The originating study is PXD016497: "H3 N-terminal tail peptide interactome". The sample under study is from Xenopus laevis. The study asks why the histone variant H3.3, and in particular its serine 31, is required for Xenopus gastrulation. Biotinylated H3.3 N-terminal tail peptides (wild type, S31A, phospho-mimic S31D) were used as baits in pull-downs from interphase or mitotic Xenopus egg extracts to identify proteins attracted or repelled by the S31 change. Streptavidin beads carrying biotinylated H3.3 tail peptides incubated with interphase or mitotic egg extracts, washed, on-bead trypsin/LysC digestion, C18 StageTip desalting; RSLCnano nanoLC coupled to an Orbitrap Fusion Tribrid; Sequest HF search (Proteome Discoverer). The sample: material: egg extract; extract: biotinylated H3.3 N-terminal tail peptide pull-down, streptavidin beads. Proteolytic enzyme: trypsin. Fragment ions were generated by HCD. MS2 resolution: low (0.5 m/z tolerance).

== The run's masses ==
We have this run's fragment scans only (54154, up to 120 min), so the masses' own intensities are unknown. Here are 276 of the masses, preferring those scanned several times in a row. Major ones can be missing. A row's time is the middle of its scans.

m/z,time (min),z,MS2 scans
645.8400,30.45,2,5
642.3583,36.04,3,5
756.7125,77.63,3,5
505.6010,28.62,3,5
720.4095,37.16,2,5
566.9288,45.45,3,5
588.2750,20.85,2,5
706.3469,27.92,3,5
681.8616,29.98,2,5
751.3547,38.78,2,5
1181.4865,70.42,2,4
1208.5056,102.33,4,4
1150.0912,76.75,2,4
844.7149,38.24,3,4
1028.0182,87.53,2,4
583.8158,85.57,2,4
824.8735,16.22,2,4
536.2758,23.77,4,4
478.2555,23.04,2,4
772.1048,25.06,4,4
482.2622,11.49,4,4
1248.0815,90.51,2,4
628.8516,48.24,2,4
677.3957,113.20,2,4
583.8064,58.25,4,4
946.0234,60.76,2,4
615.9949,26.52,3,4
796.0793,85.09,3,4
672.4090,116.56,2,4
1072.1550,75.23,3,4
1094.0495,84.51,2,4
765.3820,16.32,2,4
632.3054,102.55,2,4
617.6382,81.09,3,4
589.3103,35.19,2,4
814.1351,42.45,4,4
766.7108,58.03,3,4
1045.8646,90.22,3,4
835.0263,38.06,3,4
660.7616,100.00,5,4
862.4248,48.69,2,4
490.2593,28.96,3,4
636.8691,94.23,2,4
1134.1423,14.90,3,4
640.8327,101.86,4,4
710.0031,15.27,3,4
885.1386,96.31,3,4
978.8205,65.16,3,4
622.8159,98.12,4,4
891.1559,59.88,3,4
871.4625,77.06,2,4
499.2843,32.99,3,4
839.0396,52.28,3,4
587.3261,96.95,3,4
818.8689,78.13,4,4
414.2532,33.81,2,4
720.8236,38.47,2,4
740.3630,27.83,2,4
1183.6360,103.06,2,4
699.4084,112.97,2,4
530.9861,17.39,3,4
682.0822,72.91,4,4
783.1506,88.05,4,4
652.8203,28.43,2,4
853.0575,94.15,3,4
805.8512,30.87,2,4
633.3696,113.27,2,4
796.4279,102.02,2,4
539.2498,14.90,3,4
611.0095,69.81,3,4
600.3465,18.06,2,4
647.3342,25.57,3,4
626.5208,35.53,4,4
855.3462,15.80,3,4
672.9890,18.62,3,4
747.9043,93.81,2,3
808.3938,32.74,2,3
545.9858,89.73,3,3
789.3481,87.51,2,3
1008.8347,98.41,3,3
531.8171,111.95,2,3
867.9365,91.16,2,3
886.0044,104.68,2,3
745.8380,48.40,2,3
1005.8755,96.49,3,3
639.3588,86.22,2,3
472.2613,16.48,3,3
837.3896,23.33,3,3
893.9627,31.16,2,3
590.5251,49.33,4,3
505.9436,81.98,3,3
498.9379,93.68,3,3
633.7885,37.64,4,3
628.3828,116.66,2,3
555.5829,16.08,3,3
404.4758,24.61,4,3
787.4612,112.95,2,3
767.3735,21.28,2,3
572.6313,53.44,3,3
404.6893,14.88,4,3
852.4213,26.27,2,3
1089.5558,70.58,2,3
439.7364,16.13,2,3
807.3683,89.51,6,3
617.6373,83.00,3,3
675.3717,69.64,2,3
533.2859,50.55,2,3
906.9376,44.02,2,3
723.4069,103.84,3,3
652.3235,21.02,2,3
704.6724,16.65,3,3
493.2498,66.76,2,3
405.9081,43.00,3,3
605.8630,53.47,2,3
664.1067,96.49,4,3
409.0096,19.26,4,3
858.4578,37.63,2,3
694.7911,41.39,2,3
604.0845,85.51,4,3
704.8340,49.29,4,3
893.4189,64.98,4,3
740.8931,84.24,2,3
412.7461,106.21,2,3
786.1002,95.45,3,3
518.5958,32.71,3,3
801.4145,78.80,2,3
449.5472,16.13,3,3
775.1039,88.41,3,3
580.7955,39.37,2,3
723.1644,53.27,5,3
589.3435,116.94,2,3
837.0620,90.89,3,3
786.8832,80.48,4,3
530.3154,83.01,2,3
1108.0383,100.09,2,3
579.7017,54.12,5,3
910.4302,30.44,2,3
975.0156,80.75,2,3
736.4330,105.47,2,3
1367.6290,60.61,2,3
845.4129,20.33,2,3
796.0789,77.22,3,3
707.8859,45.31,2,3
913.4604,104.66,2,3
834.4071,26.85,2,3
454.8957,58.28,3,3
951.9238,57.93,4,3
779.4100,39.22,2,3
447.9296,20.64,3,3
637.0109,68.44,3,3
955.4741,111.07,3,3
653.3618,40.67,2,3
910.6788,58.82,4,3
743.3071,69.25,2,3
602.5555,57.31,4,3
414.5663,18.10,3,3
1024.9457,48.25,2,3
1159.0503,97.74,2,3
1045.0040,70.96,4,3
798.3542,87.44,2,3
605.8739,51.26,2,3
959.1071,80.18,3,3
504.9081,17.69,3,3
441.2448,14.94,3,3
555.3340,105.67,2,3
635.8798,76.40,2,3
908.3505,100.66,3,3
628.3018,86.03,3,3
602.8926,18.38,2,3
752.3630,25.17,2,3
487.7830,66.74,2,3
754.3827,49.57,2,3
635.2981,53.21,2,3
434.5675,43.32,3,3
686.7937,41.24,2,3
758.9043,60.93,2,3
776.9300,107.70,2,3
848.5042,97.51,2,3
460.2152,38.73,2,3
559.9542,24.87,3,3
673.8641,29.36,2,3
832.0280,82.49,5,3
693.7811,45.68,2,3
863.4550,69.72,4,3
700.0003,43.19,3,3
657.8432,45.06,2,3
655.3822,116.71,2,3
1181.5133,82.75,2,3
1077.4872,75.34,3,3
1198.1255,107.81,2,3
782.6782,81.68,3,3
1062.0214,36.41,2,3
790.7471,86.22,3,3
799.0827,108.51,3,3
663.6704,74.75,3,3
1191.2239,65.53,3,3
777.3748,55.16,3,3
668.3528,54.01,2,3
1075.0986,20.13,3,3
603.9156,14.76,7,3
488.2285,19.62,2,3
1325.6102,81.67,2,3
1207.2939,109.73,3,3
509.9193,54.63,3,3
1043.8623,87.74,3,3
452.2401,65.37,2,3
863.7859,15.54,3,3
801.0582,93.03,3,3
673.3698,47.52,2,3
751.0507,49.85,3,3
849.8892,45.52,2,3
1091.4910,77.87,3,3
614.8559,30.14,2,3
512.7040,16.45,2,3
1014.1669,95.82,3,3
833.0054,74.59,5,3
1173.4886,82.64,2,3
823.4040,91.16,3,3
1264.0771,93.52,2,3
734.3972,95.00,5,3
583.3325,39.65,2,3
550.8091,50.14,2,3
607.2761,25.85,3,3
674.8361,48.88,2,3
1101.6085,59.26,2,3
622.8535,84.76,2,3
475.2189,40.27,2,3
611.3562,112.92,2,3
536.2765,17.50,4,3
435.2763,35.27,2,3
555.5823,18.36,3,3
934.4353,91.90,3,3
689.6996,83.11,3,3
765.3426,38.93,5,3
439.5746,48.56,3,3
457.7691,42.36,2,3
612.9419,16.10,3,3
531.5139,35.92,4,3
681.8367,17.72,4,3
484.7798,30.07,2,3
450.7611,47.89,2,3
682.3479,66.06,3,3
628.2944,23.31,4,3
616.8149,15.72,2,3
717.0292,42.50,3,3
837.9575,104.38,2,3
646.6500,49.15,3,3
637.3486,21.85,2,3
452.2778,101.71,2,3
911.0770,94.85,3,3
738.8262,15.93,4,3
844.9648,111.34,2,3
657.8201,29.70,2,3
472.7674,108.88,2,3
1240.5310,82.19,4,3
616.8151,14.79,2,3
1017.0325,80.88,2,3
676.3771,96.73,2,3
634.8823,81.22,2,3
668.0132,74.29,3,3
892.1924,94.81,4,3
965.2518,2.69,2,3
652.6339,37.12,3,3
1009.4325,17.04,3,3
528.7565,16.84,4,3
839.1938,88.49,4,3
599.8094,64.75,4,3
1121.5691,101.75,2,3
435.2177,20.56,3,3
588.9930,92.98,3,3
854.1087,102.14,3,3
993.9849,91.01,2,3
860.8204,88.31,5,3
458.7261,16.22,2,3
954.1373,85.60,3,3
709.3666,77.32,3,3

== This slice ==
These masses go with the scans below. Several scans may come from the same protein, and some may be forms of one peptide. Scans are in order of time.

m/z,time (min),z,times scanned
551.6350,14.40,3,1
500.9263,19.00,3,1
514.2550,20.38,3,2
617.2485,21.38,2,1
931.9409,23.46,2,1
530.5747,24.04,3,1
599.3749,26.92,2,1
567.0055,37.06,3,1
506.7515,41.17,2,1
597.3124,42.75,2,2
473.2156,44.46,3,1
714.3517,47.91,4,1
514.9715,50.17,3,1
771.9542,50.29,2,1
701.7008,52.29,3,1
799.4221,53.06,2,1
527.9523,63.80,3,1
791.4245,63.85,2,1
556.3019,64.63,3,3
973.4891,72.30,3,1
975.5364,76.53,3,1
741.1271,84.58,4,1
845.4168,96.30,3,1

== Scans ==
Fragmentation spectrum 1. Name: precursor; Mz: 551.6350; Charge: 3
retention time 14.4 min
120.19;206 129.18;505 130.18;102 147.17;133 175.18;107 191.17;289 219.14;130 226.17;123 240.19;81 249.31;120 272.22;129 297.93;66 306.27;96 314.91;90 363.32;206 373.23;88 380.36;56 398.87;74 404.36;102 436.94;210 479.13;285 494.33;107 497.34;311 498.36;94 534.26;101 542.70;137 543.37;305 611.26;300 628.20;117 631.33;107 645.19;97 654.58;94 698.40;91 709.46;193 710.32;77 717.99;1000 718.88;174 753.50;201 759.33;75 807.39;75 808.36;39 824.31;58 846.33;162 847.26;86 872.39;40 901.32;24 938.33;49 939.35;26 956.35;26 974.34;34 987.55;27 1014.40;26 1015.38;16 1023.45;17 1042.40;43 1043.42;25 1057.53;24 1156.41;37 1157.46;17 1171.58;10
Proposed peptide: FAPSRGTEPVNPKPR (99%)
Annotated peaks:
- imm. F, 120.19
- y1+, 175.18
- a2+, 191.17
- b2+, 219.14
- y4++, 249.31
- y2+, 272.22
- y5++, 306.27
- y7++, 404.36
- y13+++, 479.13
- y4+, 497.34
- y4+ isotope, 498.36
- y5+, 611.26
- y13++, 717.99
- y14++, 753.50
- y7+, 807.39
- y7+ isotope, 808.36
- b8+, 846.33
- b8+ isotope, 847.26

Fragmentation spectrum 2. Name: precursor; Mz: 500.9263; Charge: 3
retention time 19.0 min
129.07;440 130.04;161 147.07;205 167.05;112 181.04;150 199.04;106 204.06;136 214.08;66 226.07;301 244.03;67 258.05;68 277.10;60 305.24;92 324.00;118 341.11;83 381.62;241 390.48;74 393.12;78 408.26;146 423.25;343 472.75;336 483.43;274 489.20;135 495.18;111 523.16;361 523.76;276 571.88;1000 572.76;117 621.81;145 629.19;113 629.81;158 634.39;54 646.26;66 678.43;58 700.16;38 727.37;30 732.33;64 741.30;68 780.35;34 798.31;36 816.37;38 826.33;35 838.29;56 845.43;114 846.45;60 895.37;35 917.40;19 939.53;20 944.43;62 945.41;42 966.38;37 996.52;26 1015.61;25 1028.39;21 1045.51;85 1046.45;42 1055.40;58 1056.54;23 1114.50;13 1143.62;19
Proposed peptide: ENDPTVLRSPSTGK (99%)
Annotated peaks:
- y1-H2O+, 129.07
- y1+, 147.07
- y2+, 204.06
- b2-H2O+, 226.07
- b2+, 244.03
- y3+, 305.24
- b3-H2O+, 341.11
- y11+++, 381.62
- y8++, 423.25
- y9++, 472.75
- y5+, 489.20
- parent-H2O+++, 495.18
- y10++, 523.16
- y11++, 571.88
- y12++, 629.81
- y7+, 732.33
- y8+, 845.43
- y8+ isotope, 846.45
- y9+, 944.43
- y9+ isotope, 945.41
- y10+, 1045.51
- y10+ isotope, 1046.45

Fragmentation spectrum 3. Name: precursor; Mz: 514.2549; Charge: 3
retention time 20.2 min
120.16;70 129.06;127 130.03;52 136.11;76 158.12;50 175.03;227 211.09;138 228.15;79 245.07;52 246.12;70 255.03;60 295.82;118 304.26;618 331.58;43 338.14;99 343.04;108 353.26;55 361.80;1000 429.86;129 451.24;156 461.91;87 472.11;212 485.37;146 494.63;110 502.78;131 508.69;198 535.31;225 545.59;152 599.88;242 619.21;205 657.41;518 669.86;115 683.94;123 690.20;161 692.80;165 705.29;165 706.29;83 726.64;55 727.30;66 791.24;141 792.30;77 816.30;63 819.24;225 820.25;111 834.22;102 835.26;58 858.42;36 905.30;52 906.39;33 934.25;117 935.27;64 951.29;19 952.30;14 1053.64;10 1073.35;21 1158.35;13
Proposed peptide: ARDEFAEDRIYR (99%)
Annotated peaks:
- imm. F, 120.16
- imm. Y, 136.11
- y1+, 175.03
- b2-NH3+, 211.09
- b2+, 228.15
- y4++, 304.26
- y2+, 338.14
- b3+, 343.04
- y5++, 361.80
- y3+, 451.24
- y7++, 461.91
- b4+, 472.11
- y8++, 535.31
- b9++, 545.59
- y9++, 599.88
- b5+, 619.21
- y10++, 657.41
- b11++, 683.94
- b6+, 690.20
- y5-NH3+, 705.29
- y5-NH3+ isotope, 706.29
- b7+, 819.24
- b7+ isotope, 820.25
- y7-NH3+, 905.30
- y7-NH3+ isotope, 906.39
- b8+, 934.25
- b8+ isotope, 935.27
- b9-NH3+, 1073.35

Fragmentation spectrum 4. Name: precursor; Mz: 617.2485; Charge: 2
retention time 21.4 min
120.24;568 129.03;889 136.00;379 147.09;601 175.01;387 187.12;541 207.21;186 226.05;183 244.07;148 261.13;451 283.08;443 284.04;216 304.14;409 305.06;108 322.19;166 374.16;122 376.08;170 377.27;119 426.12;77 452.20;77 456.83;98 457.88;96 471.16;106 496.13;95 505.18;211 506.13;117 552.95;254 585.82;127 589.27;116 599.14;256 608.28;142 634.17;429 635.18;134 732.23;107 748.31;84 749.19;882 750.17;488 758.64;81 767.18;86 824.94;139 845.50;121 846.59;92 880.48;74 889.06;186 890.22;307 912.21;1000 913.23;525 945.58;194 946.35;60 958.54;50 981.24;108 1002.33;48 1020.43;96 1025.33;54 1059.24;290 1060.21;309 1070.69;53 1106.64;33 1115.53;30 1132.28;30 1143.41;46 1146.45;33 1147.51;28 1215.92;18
Proposed peptide: SSFYDEEDNK (99%)
Annotated peaks:
- y1-H2O+, 129.03
- imm. Y, 136.00
- y1+, 147.09
- b2+, 175.01
- y2-NH3+, 244.07
- y2+, 261.13
- b3-H2O+, 304.14
- b3+, 322.19
- y3+, 376.08
- y7++, 456.83
- y4+, 505.18
- parent-H2O++, 608.28
- y5+, 634.17
- y5+ isotope, 635.18
- y6-NH3+, 732.23
- y6+, 749.19
- y6+ isotope, 750.17
- y7+, 912.21
- y7+ isotope, 913.23
- y8+ or a9+, 1059.24
- y9+, 1146.45
- y9+ isotope, 1147.51

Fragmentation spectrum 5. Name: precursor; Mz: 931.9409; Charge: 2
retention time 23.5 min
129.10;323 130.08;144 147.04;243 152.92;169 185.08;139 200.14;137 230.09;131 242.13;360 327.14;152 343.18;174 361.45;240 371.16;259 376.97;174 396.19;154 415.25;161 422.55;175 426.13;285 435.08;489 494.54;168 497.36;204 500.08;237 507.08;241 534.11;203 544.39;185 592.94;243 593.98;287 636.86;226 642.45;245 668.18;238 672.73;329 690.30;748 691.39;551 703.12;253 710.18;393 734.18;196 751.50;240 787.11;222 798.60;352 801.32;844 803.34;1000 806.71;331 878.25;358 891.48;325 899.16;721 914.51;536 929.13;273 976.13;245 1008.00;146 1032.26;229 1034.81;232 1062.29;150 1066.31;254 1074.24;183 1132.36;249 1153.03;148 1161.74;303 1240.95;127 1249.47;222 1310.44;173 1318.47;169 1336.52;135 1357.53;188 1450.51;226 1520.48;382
Proposed peptide: LQTANSSENDLPSASNSK (99%)
Annotated peaks:
- y1-H2O+, 129.10
- y1+, 147.04
- b2+, 242.13
- b3+, 343.18
- b4-H2O+, 396.19
- y4+, 435.08
- a5+, 500.08
- y13++, 668.18
- y7+, 690.30
- y8+, 803.34
- y10+, 1032.26
- y11+, 1161.74
- y13-NH3+, 1318.47
- b13+, 1357.53
- y15+, 1520.48

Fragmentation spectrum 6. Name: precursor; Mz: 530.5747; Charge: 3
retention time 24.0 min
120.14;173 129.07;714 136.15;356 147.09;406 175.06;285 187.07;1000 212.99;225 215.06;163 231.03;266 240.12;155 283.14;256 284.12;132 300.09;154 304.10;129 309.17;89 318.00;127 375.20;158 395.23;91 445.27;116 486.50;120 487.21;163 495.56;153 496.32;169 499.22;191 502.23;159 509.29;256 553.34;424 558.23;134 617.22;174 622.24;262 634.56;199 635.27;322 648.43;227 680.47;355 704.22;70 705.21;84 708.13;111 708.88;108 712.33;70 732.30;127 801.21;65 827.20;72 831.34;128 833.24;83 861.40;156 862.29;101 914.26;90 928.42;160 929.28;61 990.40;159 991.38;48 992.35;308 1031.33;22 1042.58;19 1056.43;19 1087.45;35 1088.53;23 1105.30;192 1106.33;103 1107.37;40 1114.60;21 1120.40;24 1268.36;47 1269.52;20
Against scan 4, the neutral mass is about 356.22 Da heavier. Shifted by that mass: scan 4's y2+ to 617.22 (y5+ here), y3+ to 732.30 (y6+ here), y4+ to 861.40 (y7+ here), y5+ to 990.40 (y8+ here), y6+ to 1105.30 (y9+ here).
Proposed peptide: SSFYDEEDNKSIR (99%)
Annotated peaks:
- imm. F, 120.14
- imm. Y, 136.15
- a2+, 147.09
- y1+ or b2+, 175.06
- b3-H2O+, 304.10
- y5++, 309.17
- y3+, 375.20
- y8++ or y12-H2O+++, 495.56
- y9++, 553.34
- y5+, 617.22
- y10++, 635.27
- y11++ or b12++, 708.13
- y6+, 732.30
- y7+, 861.40
- y7+ isotope, 862.29
- y8+, 990.40
- y8+ isotope, 991.38
- y9+, 1105.30
- y9+ isotope, 1106.33
- y10+, 1268.36
- y10+ isotope, 1269.52

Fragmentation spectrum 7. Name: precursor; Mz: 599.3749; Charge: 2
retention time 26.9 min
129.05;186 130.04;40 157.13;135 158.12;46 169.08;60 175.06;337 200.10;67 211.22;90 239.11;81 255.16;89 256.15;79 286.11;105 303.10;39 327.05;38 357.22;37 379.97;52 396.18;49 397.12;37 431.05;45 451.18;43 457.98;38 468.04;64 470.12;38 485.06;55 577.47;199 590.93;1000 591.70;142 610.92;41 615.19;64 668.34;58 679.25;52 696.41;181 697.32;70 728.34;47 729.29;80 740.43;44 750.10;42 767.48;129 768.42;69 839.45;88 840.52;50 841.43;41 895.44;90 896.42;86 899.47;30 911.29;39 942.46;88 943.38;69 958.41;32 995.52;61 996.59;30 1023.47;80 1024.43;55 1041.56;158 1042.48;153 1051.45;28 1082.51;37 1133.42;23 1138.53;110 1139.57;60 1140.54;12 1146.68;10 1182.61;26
Proposed peptide: RVTILIAQQR (99%)
Annotated peaks:
- a1+, 129.05
- y1-H2O+, 157.13
- y1+, 175.06
- b2-NH3+, 239.11
- b2+, 256.15
- y2-NH3+, 286.11
- y2+, 303.10
- b3+, 357.22
- y3+, 431.05
- b4+, 470.12
- y5+, 615.19
- b6+, 696.41
- b6+ isotope, 697.32
- y6+, 728.34
- b7+, 767.48
- b7+ isotope, 768.42
- b8+, 895.44
- y8+, 942.46
- a9+, 995.52
- y9+, 1041.56

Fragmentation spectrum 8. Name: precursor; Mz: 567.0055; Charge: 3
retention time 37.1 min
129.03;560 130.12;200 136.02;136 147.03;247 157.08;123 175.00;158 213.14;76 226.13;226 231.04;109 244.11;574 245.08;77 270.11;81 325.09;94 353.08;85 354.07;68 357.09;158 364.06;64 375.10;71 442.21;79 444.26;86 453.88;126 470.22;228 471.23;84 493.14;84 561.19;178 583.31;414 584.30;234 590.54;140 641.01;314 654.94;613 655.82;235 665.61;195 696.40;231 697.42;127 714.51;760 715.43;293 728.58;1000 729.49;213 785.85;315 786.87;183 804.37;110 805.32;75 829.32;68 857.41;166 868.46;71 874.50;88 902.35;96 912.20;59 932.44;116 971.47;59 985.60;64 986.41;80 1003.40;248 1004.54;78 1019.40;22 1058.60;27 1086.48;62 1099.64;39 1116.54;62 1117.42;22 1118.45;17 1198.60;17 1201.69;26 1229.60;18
Against scan 7, the neutral mass is about 501.26 Da heavier. Shared peaks include scan 7's b3+, b4+ and b6+. Moved by the same mass: that scan's y2+ to 804.37 (y6+ here), y3+ to 932.44 (y7+ here), y5+ to 1116.54 (y9+ here), y6+ to 1229.60 (y10+ here).
Proposed peptide: RVTILIAQQREFPK (99%)
Annotated peaks:
- a1+ or y1-H2O+, 129.03
- y1+, 147.03
- y2-H2O+, 226.13
- y2+, 244.11
- b3+, 357.09
- b7-H2O++, 375.10
- b4+, 470.22
- b4+ isotope, 471.23
- parent-H2O+++, 561.19
- b5+, 583.31
- b10++, 590.54
- b11++, 654.94
- b6+, 696.40
- b6+ isotope, 697.42
- b12++, 728.58
- y6+, 804.37
- y7+, 932.44
- y8-NH3+, 986.41
- y8+, 1003.40
- y8+ isotope, 1004.54
- y9+, 1116.54
- y9+ isotope, 1117.42
- y10+, 1229.60

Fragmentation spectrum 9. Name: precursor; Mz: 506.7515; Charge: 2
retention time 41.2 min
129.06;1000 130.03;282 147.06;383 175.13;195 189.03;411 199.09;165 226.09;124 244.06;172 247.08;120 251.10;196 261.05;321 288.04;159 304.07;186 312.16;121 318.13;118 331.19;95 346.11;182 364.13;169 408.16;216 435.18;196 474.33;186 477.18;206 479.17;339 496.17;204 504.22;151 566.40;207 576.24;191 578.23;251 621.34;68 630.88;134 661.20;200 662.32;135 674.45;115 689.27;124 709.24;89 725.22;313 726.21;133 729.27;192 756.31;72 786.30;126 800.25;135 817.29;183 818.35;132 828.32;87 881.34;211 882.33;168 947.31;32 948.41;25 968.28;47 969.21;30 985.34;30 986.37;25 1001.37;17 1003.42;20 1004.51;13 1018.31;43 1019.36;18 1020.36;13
Proposed peptide: MGVM[Oxidation]VAFNK (99%)
Annotated peaks:
- y1-H2O+, 129.06
- y1+, 147.06
- b2+, 189.03
- y2-NH3+, 244.06
- y2+, 261.05
- b3+, 288.04
- y3+, 408.16
- b4+, 435.18
- y4+, 479.17
- y5+, 578.23
- y6+, 725.22
- y6+ isotope, 726.21
- y8+, 881.34

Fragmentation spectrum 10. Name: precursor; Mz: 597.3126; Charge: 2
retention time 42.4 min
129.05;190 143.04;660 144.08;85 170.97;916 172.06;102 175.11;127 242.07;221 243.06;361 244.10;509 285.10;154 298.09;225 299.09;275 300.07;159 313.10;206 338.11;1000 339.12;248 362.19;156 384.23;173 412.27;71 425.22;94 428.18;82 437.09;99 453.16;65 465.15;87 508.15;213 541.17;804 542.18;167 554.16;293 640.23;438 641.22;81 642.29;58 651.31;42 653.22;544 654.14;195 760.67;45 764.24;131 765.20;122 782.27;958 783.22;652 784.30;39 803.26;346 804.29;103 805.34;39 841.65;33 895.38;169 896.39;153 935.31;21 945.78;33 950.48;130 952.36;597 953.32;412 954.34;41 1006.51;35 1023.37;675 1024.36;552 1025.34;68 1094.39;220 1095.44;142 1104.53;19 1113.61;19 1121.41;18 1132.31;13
Proposed peptide: VAAGIEVTDYR (99%)
Annotated peaks:
- a2+, 143.04
- b2+, 170.97
- y1+, 175.11
- b3+, 242.07
- b4+, 299.09
- y2+, 338.11
- b5+, 412.27
- y3+, 453.16
- b6+, 541.17
- b6+ isotope, 542.18
- y4+, 554.16
- b7+, 640.23
- b7+ isotope, 641.22
- y5+, 653.22
- y5+ isotope, 654.14
- y6-H2O+, 764.24
- y6+, 782.27
- y7+, 895.38
- y8-NH3+, 935.31
- y8+, 952.36
- y8+ isotope, 953.32
- y9-NH3+, 1006.51
- y9+, 1023.37
- y9+ isotope, 1024.36
- y10+, 1094.39
- y10+ isotope, 1095.44

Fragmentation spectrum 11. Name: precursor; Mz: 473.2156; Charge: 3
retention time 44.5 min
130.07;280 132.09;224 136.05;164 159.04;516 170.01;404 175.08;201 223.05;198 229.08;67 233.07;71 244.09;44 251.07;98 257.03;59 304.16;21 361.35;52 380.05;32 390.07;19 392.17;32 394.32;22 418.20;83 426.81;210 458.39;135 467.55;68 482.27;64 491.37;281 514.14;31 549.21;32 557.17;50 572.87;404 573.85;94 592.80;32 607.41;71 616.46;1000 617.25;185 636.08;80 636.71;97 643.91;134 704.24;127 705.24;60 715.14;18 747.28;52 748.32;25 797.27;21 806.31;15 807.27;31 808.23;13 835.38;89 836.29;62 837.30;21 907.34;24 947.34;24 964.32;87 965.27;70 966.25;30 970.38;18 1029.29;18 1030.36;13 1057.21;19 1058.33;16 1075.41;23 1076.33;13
Proposed peptide: WSYEMFRNER (99%)
Annotated peaks:
- imm. Y, 136.05
- imm. W, 159.04
- y1+, 175.08
- y2+, 304.16
- y5++, 361.35
- y3+, 418.20
- y6++, 426.81
- y7-H2O++, 482.27
- y7++, 491.37
- y4-NH3+, 557.17
- y8++, 572.87
- y9-H2O++, 607.41
- y9++, 616.46
- y5-NH3+, 704.24
- y5-NH3+ isotope, 705.24
- y6-NH3+, 835.38
- y6-NH3+ isotope, 836.29
- y7-NH3+, 964.32

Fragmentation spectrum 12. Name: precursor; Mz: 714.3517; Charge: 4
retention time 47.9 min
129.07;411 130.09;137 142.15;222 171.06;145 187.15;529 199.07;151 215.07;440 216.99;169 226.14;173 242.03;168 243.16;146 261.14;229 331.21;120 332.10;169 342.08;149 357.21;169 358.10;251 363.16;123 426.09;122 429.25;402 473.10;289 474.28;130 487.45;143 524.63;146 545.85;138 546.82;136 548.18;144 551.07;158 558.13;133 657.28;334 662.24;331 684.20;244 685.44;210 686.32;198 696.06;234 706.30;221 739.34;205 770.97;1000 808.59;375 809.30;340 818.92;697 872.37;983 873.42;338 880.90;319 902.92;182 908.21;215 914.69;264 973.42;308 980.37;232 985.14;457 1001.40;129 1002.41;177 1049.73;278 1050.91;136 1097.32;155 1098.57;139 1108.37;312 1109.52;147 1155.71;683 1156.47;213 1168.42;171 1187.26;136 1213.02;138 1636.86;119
Proposed peptide: ITSENPDEGFKPSSGTVQELNFRSSK (90%)
Annotated peaks:
- y1-H2O+, 129.07
- a2+, 187.15
- b2+, 215.07
- y2-NH3+, 216.99
- y7++, 426.09
- y18+++, 657.28
- b7-H2O+, 739.34
- y22+++, 808.59
- y15++, 818.92
- y24+++, 880.90
- y25+++, 914.69
- y8+, 980.37
- y18++, 985.14
- b19++, 1002.41
- y19++, 1049.73
- y9+, 1108.37
- y9+ isotope, 1109.52
- y21++, 1155.71
- y22++, 1213.02
- y15+, 1636.86

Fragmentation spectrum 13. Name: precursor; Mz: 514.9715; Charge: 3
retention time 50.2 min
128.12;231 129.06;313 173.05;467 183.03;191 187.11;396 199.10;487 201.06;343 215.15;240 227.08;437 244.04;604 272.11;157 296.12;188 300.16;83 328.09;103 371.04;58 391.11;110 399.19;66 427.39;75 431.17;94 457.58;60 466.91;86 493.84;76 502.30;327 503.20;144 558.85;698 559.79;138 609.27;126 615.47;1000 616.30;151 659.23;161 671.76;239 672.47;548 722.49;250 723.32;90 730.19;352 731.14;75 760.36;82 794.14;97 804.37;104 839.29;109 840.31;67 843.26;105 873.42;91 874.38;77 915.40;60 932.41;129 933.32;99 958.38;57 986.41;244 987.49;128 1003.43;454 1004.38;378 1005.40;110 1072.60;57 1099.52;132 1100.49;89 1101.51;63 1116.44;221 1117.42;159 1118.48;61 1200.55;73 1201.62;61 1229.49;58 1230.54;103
Against scan 8, the neutral mass is about 156.10 Da lighter. The peaks in common include scan 8's y2+, y6+, y7+, y8+, y9+ and y10+. Shifted by that mass: scan 8's b3+ to 201.06 (b2+ here), b5+ to 427.39 (b4+ here).
Proposed peptide: VTILIAQQREFPK (99%)
Annotated peaks:
- y1-H2O+, 129.06
- a2+, 173.05
- b2-H2O+, 183.03
- b2+, 201.06
- y2-NH3+, 227.08
- y2+, 244.04
- b3-H2O+, 296.12
- y3+, 391.11
- a4+, 399.19
- b4+, 427.39
- y7-H2O++, 457.58
- y7++, 466.91
- y8++, 502.30
- y9++, 558.85
- y10++, 615.47
- y5-NH3+, 659.23
- y11++, 671.76
- y12++, 722.49
- y6+, 804.37
- y7-NH3+, 915.40
- y7+, 932.41
- y8-NH3+, 986.41
- y8-NH3+ isotope, 987.49
- y8+, 1003.43
- y9-NH3+, 1099.52
- y9-NH3+ isotope, 1100.49
- y9+, 1116.44
- y9+ isotope, 1117.42
- y10+, 1229.49

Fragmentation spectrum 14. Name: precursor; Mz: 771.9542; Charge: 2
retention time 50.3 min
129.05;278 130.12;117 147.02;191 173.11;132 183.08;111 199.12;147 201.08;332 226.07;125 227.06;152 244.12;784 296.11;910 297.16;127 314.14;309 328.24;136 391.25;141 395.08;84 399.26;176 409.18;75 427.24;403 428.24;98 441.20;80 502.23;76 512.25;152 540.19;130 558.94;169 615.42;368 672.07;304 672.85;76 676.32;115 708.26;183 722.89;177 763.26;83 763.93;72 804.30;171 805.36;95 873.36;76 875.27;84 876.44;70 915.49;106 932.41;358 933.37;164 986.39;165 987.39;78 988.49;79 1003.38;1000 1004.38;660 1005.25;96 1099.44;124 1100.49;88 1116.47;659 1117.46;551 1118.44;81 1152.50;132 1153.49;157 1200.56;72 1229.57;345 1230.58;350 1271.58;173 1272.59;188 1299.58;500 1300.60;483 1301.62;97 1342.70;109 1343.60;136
The same neutral mass as scan 13, in a different charge state and at about the same time. The peaks in common include that scan's y6+, y7+, y8+, y9+, y9++, y10+, y10++ and y11++.
Proposed peptide: VTILIAQQREFPK (99%)
Annotated peaks:
- y1-H2O+, 129.05
- y1+, 147.02
- a2+, 173.11
- b2-H2O+, 183.08
- b2+, 201.08
- y2-H2O+, 226.07
- y2-NH3+, 227.06
- y2+, 244.12
- b3-H2O+, 296.11
- b3+, 314.14
- y3+, 391.25
- a4+, 399.26
- b4-H2O+, 409.18
- b4+, 427.24
- b4+ isotope, 428.24
- a5+, 512.25
- b5+, 540.19
- y9++, 558.94
- y10++, 615.42
- y11++, 672.07
- y5+, 676.32
- parent-NH3++, 763.93
- y6+, 804.30
- y6+ isotope, 805.36
- y7+, 932.41
- y7+ isotope, 933.37
- y8-NH3+, 986.39
- y8-NH3+ isotope, 987.39
- y8+, 1003.38
- y8+ isotope, 1004.38
- y9-NH3+, 1099.44
- y9-NH3+ isotope, 1100.49
- y9+, 1116.47
- y9+ isotope, 1117.46
- b10+, 1152.50
- y10+, 1229.57
- b11+, 1299.58
- b11+ isotope, 1300.60
- y11+, 1342.70

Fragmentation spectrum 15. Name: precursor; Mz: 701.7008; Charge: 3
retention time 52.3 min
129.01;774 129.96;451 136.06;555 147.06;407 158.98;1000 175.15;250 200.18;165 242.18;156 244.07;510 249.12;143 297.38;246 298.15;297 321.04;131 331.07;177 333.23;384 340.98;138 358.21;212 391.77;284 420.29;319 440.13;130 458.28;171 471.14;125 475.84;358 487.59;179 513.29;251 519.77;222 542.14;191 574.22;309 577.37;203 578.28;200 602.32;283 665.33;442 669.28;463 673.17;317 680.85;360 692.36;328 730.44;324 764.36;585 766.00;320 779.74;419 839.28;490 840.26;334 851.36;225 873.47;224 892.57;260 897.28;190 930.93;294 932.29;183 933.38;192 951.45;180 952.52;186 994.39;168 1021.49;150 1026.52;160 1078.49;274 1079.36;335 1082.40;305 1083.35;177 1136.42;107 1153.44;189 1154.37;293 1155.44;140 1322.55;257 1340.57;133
Proposed peptide: RIPVQAVWAGWGHASENPK (99%)
Annotated peaks:
- a1+ or y1-H2O+, 129.01
- b2++, 136.06
- y1+, 147.06
- imm. W, 158.98
- a2+, 242.18
- y2+, 244.07
- b5++, 298.15
- b6++, 333.23
- y3+, 358.21
- y7++, 391.77
- y8++, 420.29
- b8++, 475.84
- y9++, 513.29
- y10++, 542.14
- y5+, 574.22
- y11++, 577.37
- b6+, 665.33
- b7+, 764.36
- y8+, 839.28
- y8+ isotope, 840.26
- b16++, 873.47
- b17++, 930.93
- b8-NH3+, 933.38
- b9+, 1021.49
- b10+, 1078.49
- y10+, 1082.40
- y10+ isotope, 1083.35
- y11-NH3+, 1136.42
- y11+, 1153.44
- y12-NH3+, 1322.55

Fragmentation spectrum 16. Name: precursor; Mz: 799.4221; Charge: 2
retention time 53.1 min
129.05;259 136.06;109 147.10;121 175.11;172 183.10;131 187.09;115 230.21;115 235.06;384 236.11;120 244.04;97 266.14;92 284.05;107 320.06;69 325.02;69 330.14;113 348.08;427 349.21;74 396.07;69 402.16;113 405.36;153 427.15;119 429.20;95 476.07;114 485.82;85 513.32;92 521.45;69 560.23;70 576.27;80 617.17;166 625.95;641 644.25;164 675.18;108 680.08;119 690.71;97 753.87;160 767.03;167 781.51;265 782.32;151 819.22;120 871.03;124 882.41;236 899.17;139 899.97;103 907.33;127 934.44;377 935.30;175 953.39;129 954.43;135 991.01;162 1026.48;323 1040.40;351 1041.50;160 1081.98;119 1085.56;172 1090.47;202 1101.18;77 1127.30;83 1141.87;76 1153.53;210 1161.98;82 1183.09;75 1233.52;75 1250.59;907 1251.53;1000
Proposed peptide: M[Oxidation]SLPISATHLEINR (99%)
Annotated peaks:
- y1+, 175.11
- b2+, 235.06
- a3+, 320.06
- b3-H2O+, 330.14
- b3+, 348.08
- y3+, 402.16
- b4-H2O+, 427.15
- a6+, 617.17
- y11++, 625.95
- y5+, 644.25
- y6+, 781.51
- y6+ isotope, 782.32
- y7+, 882.41
- y8+, 953.39
- b9+, 954.43
- y9+, 1040.40
- y9+ isotope, 1041.50
- y10+, 1153.53
- y11-NH3+, 1233.52
- y11+, 1250.59

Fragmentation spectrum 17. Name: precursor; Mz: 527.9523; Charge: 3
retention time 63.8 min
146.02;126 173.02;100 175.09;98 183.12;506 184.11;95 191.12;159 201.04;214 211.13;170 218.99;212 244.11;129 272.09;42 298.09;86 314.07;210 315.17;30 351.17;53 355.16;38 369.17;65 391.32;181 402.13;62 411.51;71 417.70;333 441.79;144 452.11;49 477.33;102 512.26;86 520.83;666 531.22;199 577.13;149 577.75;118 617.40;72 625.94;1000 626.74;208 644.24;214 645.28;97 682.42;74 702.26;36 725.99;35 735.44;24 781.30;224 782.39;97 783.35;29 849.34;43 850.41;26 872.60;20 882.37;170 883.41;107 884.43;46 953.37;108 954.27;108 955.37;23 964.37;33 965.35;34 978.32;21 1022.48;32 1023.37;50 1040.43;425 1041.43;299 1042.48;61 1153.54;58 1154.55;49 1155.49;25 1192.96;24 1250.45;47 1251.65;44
Relative to scan 16, this peptide measures about 15.99 Da lighter. Shared peaks include scan 16's y5+, y6+, y7+, y8+, y9+, y10+, y11+ and y11++. Moved by the same mass: that scan's b2+ to 218.99.
Proposed peptide: MSLPISATHLEINR (99%)
Annotated peaks:
- y1+, 175.09
- b2-H2O+, 201.04
- b2+, 218.99
- b3-H2O+, 314.07
- y6++, 391.32
- y3+, 402.13
- y11+++, 417.70
- y7++, 441.79
- y8++, 477.33
- y9-NH3++ or y9-H2O++, 512.26
- y9++, 520.83
- y4+, 531.22
- y10++, 577.13
- y11++, 625.94
- y5+, 644.24
- y5+ isotope, 645.28
- y12++, 682.42
- y13++, 725.99
- y6+, 781.30
- y6+ isotope, 782.39
- y7+, 882.37
- y7+ isotope, 883.41
- y8+, 953.37
- y9-H2O+, 1022.48
- y9+, 1040.43
- y9+ isotope, 1041.43
- y10+, 1153.54
- y10+ isotope, 1154.55
- y11+, 1250.45

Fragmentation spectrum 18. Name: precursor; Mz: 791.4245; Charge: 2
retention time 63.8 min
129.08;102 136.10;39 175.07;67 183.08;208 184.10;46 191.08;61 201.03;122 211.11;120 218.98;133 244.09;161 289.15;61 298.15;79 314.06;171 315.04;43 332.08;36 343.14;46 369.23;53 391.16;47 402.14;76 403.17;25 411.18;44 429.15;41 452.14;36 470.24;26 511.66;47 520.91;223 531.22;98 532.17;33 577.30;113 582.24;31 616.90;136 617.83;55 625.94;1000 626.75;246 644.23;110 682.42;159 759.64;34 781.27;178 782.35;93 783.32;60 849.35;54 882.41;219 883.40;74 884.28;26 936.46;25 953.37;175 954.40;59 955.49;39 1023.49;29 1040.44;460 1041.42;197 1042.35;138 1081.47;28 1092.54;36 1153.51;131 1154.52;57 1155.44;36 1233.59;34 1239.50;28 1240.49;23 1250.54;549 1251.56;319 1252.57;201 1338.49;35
Same neutral mass as scan 17, at another charge and at about the same time. The peaks in common include scan 17's y8+, y9+, y9++, y10+, y10++, y11+, y11++ and y12++.
Proposed peptide: MSLPISATHLEINR (99%)
Annotated peaks:
- y1+, 175.07
- a2+, 191.08
- b2-H2O+, 201.03
- b2+, 218.98
- y2+, 289.15
- b3-H2O+, 314.06
- b3+, 332.08
- y3+, 402.14
- y3+ isotope, 403.17
- b4-H2O+, 411.18
- b4+, 429.15
- y9++, 520.91
- y4+, 531.22
- y4+ isotope, 532.17
- y10++, 577.30
- y11-H2O++, 616.90
- y11++, 625.94
- y5+, 644.23
- y12++, 682.42
- y6+, 781.27
- y7+, 882.41
- y7+ isotope, 883.40
- y8-NH3+, 936.46
- y8+, 953.37
- y8+ isotope, 954.40
- y9+, 1040.44
- y9+ isotope, 1041.42
- y10+, 1153.51
- y10+ isotope, 1154.52
- y11-NH3+, 1233.59
- y11+, 1250.54
- y11+ isotope, 1251.56

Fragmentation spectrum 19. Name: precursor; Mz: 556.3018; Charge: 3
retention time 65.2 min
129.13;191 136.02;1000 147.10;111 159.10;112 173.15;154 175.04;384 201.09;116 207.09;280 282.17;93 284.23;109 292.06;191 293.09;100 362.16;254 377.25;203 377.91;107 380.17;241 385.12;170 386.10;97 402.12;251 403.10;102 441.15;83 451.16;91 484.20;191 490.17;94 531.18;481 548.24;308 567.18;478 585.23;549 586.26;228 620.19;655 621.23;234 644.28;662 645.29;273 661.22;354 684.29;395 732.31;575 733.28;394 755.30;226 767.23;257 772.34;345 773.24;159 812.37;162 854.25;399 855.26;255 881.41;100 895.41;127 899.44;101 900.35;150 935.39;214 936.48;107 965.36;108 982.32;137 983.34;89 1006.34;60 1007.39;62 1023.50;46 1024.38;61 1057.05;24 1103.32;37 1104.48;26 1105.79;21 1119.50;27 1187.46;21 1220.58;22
Proposed peptide: HLEPALAYQLELNR (99%)
Annotated peaks:
- imm. Y, 136.02
- y1+, 175.04
- b3-H2O+, 362.16
- b3+, 380.17
- y3-NH3+, 385.12
- y3+, 402.12
- y4+, 531.18
- b5+, 548.24
- y5+, 644.28
- y5+ isotope, 645.29
- b6+, 661.22
- b7+, 732.31
- y6-NH3+, 755.30
- y6+, 772.34
- y6+ isotope, 773.24
- b8+, 895.41
- y7+, 935.39
- y7+ isotope, 936.48
- b9+, 1023.50
- y9+, 1119.50

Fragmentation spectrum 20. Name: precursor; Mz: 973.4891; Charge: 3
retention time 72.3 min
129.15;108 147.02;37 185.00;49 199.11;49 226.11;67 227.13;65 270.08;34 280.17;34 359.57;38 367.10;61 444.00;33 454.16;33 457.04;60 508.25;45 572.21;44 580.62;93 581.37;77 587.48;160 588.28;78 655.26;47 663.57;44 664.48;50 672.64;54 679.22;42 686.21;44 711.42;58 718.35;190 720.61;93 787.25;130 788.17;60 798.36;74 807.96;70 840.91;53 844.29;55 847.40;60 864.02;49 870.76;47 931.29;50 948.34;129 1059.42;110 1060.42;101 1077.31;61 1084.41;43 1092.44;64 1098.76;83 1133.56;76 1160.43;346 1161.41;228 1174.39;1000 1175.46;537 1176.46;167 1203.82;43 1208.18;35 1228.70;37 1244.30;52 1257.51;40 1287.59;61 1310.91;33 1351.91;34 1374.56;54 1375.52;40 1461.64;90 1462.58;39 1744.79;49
Proposed peptide: RNSQTSLGSQTPSLSSLPETEPLTTMR (99%)
Annotated peaks:
- a1+, 129.15
- y6++, 359.57
- y4+, 508.25
- b11++, 580.62
- b13++, 672.64
- y6+, 718.35
- b14-H2O++ or b14-NH3++, 720.61
- b7+, 787.25
- b7+ isotope, 788.17
- b8+, 844.29
- y7+, 847.40
- b17-H2O++, 864.02
- y8+, 948.34
- b10+, 1059.42
- y9+, 1077.31
- b11+, 1160.43
- b11+ isotope, 1161.41
- y10+, 1174.39
- y10+ isotope, 1175.46
- y23-H2O++, 1208.18
- b12+, 1257.51
- y11+, 1287.59
- y12+, 1374.56
- y12+ isotope, 1375.52
- y13+, 1461.64
- y13+ isotope, 1462.58
- b17+, 1744.79

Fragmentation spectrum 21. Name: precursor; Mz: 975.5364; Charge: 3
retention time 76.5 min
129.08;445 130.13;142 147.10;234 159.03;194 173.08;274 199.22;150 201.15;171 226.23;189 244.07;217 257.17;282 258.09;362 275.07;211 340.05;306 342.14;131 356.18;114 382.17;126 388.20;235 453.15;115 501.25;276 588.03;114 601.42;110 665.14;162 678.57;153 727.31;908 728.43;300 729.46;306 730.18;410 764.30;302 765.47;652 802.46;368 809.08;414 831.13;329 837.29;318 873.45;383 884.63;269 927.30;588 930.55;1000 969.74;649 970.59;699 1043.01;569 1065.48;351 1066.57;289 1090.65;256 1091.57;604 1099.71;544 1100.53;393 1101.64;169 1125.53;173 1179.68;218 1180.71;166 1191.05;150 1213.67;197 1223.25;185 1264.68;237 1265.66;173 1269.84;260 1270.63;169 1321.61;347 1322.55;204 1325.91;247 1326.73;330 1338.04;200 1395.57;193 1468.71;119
Compared with scan 15, the neutral mass is about 821.51 Da heavier. The peaks in common include that scan's b6+, b7+, b16++, b17++ and y1+. Shifted by that mass, divided by the ion's charge: that scan's y2+ to 1065.48 (y9+ here), y3+ to 1179.68 (y10+ here), y5+ to 1395.57 (y12+ here), y7++ to 802.46 (y14++ here), y8++ to 831.13 (y15++ here).
Proposed peptide: RIPVQAVWAGWGHASENPKLPELLQK (99%)
Annotated peaks:
- a1+, 129.08
- y1+, 147.10
- imm. W, 159.03
- y2-H2O+, 257.17
- y2+, 275.07
- y3+, 388.20
- y4+, 501.25
- b6+, 665.14
- y6+, 727.31
- y6+ isotope, 728.43
- b13++, 730.18
- b7+, 764.30
- b14++, 765.47
- y14++, 802.46
- b15++, 809.08
- y15++, 831.13
- b16++, 873.45
- b17++, 930.55
- parent-H2O+++, 969.74
- b19++, 1043.01
- y9+, 1065.48
- y9+ isotope, 1066.57
- b20-H2O++, 1090.65
- b20++, 1099.71
- y10+, 1179.68
- y10+ isotope, 1180.71
- b11+, 1264.68
- b11+ isotope, 1265.66
- b12+, 1321.61
- b12+ isotope, 1322.55
- b24++, 1325.91
- y12+, 1395.57

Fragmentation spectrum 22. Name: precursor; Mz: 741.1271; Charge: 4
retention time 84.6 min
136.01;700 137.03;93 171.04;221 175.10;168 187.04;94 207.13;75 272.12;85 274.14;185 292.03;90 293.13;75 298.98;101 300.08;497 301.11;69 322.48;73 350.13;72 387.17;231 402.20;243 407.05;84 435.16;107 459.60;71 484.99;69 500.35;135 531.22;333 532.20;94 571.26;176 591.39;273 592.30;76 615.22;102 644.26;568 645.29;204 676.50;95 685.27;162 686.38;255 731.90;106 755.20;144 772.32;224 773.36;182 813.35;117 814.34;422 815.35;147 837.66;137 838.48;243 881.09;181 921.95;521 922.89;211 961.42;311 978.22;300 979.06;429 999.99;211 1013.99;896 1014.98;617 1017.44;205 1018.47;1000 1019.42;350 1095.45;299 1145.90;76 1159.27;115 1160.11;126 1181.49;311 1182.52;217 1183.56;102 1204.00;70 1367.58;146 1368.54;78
Against scan 19, the neutral mass is about 1294.60 Da heavier. The peaks in common include that scan's y1+, y3+, y4+, y5+ and y6+.
Proposed peptide: DEFAEDRIYRHLEPALAYQLELNR (99%)
Annotated peaks:
- imm. Y, 136.01
- y1+, 175.10
- y2-NH3+, 272.12
- y5++, 322.48
- y3+, 402.20
- a4+, 435.16
- y4+, 531.22
- y4+ isotope, 532.20
- b14+++, 591.39
- b15+++, 615.22
- y5+, 644.26
- y5+ isotope, 645.29
- b17+++, 676.50
- y6+, 772.32
- b13++, 837.66
- b15++, 921.95
- b16++, 978.22
- b17++, 1013.99
- b18++, 1095.45

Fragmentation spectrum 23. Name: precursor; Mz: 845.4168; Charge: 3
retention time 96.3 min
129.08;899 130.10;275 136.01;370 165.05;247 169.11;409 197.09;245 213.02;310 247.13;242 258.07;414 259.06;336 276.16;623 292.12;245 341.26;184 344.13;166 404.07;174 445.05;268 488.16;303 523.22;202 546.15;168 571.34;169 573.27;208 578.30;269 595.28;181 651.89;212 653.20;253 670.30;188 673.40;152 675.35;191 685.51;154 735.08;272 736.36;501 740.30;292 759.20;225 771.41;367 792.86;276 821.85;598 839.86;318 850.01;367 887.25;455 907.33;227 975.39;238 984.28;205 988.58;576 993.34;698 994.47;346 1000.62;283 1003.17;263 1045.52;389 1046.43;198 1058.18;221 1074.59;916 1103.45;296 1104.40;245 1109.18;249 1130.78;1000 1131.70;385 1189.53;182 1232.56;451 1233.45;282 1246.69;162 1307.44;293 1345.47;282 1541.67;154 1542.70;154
Proposed peptide: EQYKPDMTPVLECIFSHAQVAK (99%)
Annotated peaks:
- y1-H2O+, 129.08
- imm. Y, 136.01
- b2+, 258.07
- b3-NH3+, 404.07
- y4+, 445.05
- b9++, 546.15
- b10++, 595.28
- b11++, 651.89
- y6+, 653.20
- y12++, 673.40
- y7+, 740.30
- y14++, 771.41
- y15++, 821.85
- y8+ or y16++, 887.25
- b8-H2O+, 975.39
- b8+, 993.34
- b8+ isotope, 994.47
- y9+, 1000.62
- b18++, 1045.52
- y10+, 1103.45
- y10+ isotope, 1104.40
- b10+, 1189.53
- y11+, 1232.56
- y11+ isotope, 1233.45
- y12+, 1345.47
- y14+, 1541.67
- y14+ isotope, 1542.70

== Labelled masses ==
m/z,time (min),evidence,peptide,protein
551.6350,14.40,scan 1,FAPSRGTEPVNPKPR,acetyl-CoA carboxylase (A0A1L8HZX3)
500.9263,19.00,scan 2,ENDPTVLRSPSTGK,acetyl-CoA carboxylase (A0A1L8HZX3)
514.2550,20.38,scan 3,ARDEFAEDRIYR,acetyl-CoA carboxylase (A0A1L8HZX3)
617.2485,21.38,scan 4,SSFYDEEDNK,acetyl-CoA carboxylase (A0A1L8HZX3)
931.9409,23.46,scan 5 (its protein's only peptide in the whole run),LQTANSSENDLPSASNSK,cep97 (rests on one peptide)
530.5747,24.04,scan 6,SSFYDEEDNKSIR,acetyl-CoA carboxylase (A0A1L8HZX3)
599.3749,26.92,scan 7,RVTILIAQQR,acetyl-CoA carboxylase (A0A1L8HZX3)
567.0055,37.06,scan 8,RVTILIAQQREFPK,acetyl-CoA carboxylase (A0A1L8HZX3)
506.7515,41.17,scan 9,MGVM[Oxidation]VAFNK,acetyl-CoA carboxylase (A0A1L8HZX3)
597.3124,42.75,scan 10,VAAGIEVTDYR,acetyl-CoA carboxylase (A0A1L8HZX3)
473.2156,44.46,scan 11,WSYEMFRNER,acetyl-CoA carboxylase (A0A1L8HZX3)
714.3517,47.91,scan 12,ITSENPDEGFKPSSGTVQELNFRSSK,acetyl-CoA carboxylase (A0A1L8HZX3)
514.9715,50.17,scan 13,VTILIAQQREFPK,acetyl-CoA carboxylase (A0A1L8HZX3)
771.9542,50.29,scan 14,VTILIAQQREFPK,acetyl-CoA carboxylase (A0A1L8HZX3)
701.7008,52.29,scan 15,RIPVQAVWAGWGHASENPK,acetyl-CoA carboxylase (A0A1L8HZX3)
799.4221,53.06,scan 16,M[Oxidation]SLPISATHLEINR,acetyl-CoA carboxylase (A0A1L8HZX3)
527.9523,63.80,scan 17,MSLPISATHLEINR,acetyl-CoA carboxylase (A0A1L8HZX3)
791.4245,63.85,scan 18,MSLPISATHLEINR,acetyl-CoA carboxylase (A0A1L8HZX3)
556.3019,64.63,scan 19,HLEPALAYQLELNR,acetyl-CoA carboxylase (A0A1L8HZX3)
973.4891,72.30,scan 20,RNSQTSLGSQTPSLSSLPETEPLTTMR,acetyl-CoA carboxylase (A0A1L8HZX3)
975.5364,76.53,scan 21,RIPVQAVWAGWGHASENPKLPELLQK,acetyl-CoA carboxylase (A0A1L8HZX3)
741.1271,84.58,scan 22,DEFAEDRIYRHLEPALAYQLELNR,acetyl-CoA carboxylase (A0A1L8HZX3)
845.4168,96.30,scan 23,EQYKPDMTPVLECIFSHAQVAK,acetyl-CoA carboxylase (A0A1L8HZX3)

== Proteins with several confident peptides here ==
- Scans 1, 2, 3, 4, 6, 7, 8, 9, 10, 11, 12, 13, 14, 15, 16, 17, 18, 19, 20, 21, 22 and 23: 19 peptides of acetyl-CoA carboxylase (LOC108715603, A0A1L8HZX3). These scans cover residues 107-121, 152-178, 242-251, 301-326, 613-638, 851-864, 1118-1139, 1303-1316, 1334-1342, 1372-1384, 1428-1441, 1447-1472 and 1497-1507 of its 2426 residues.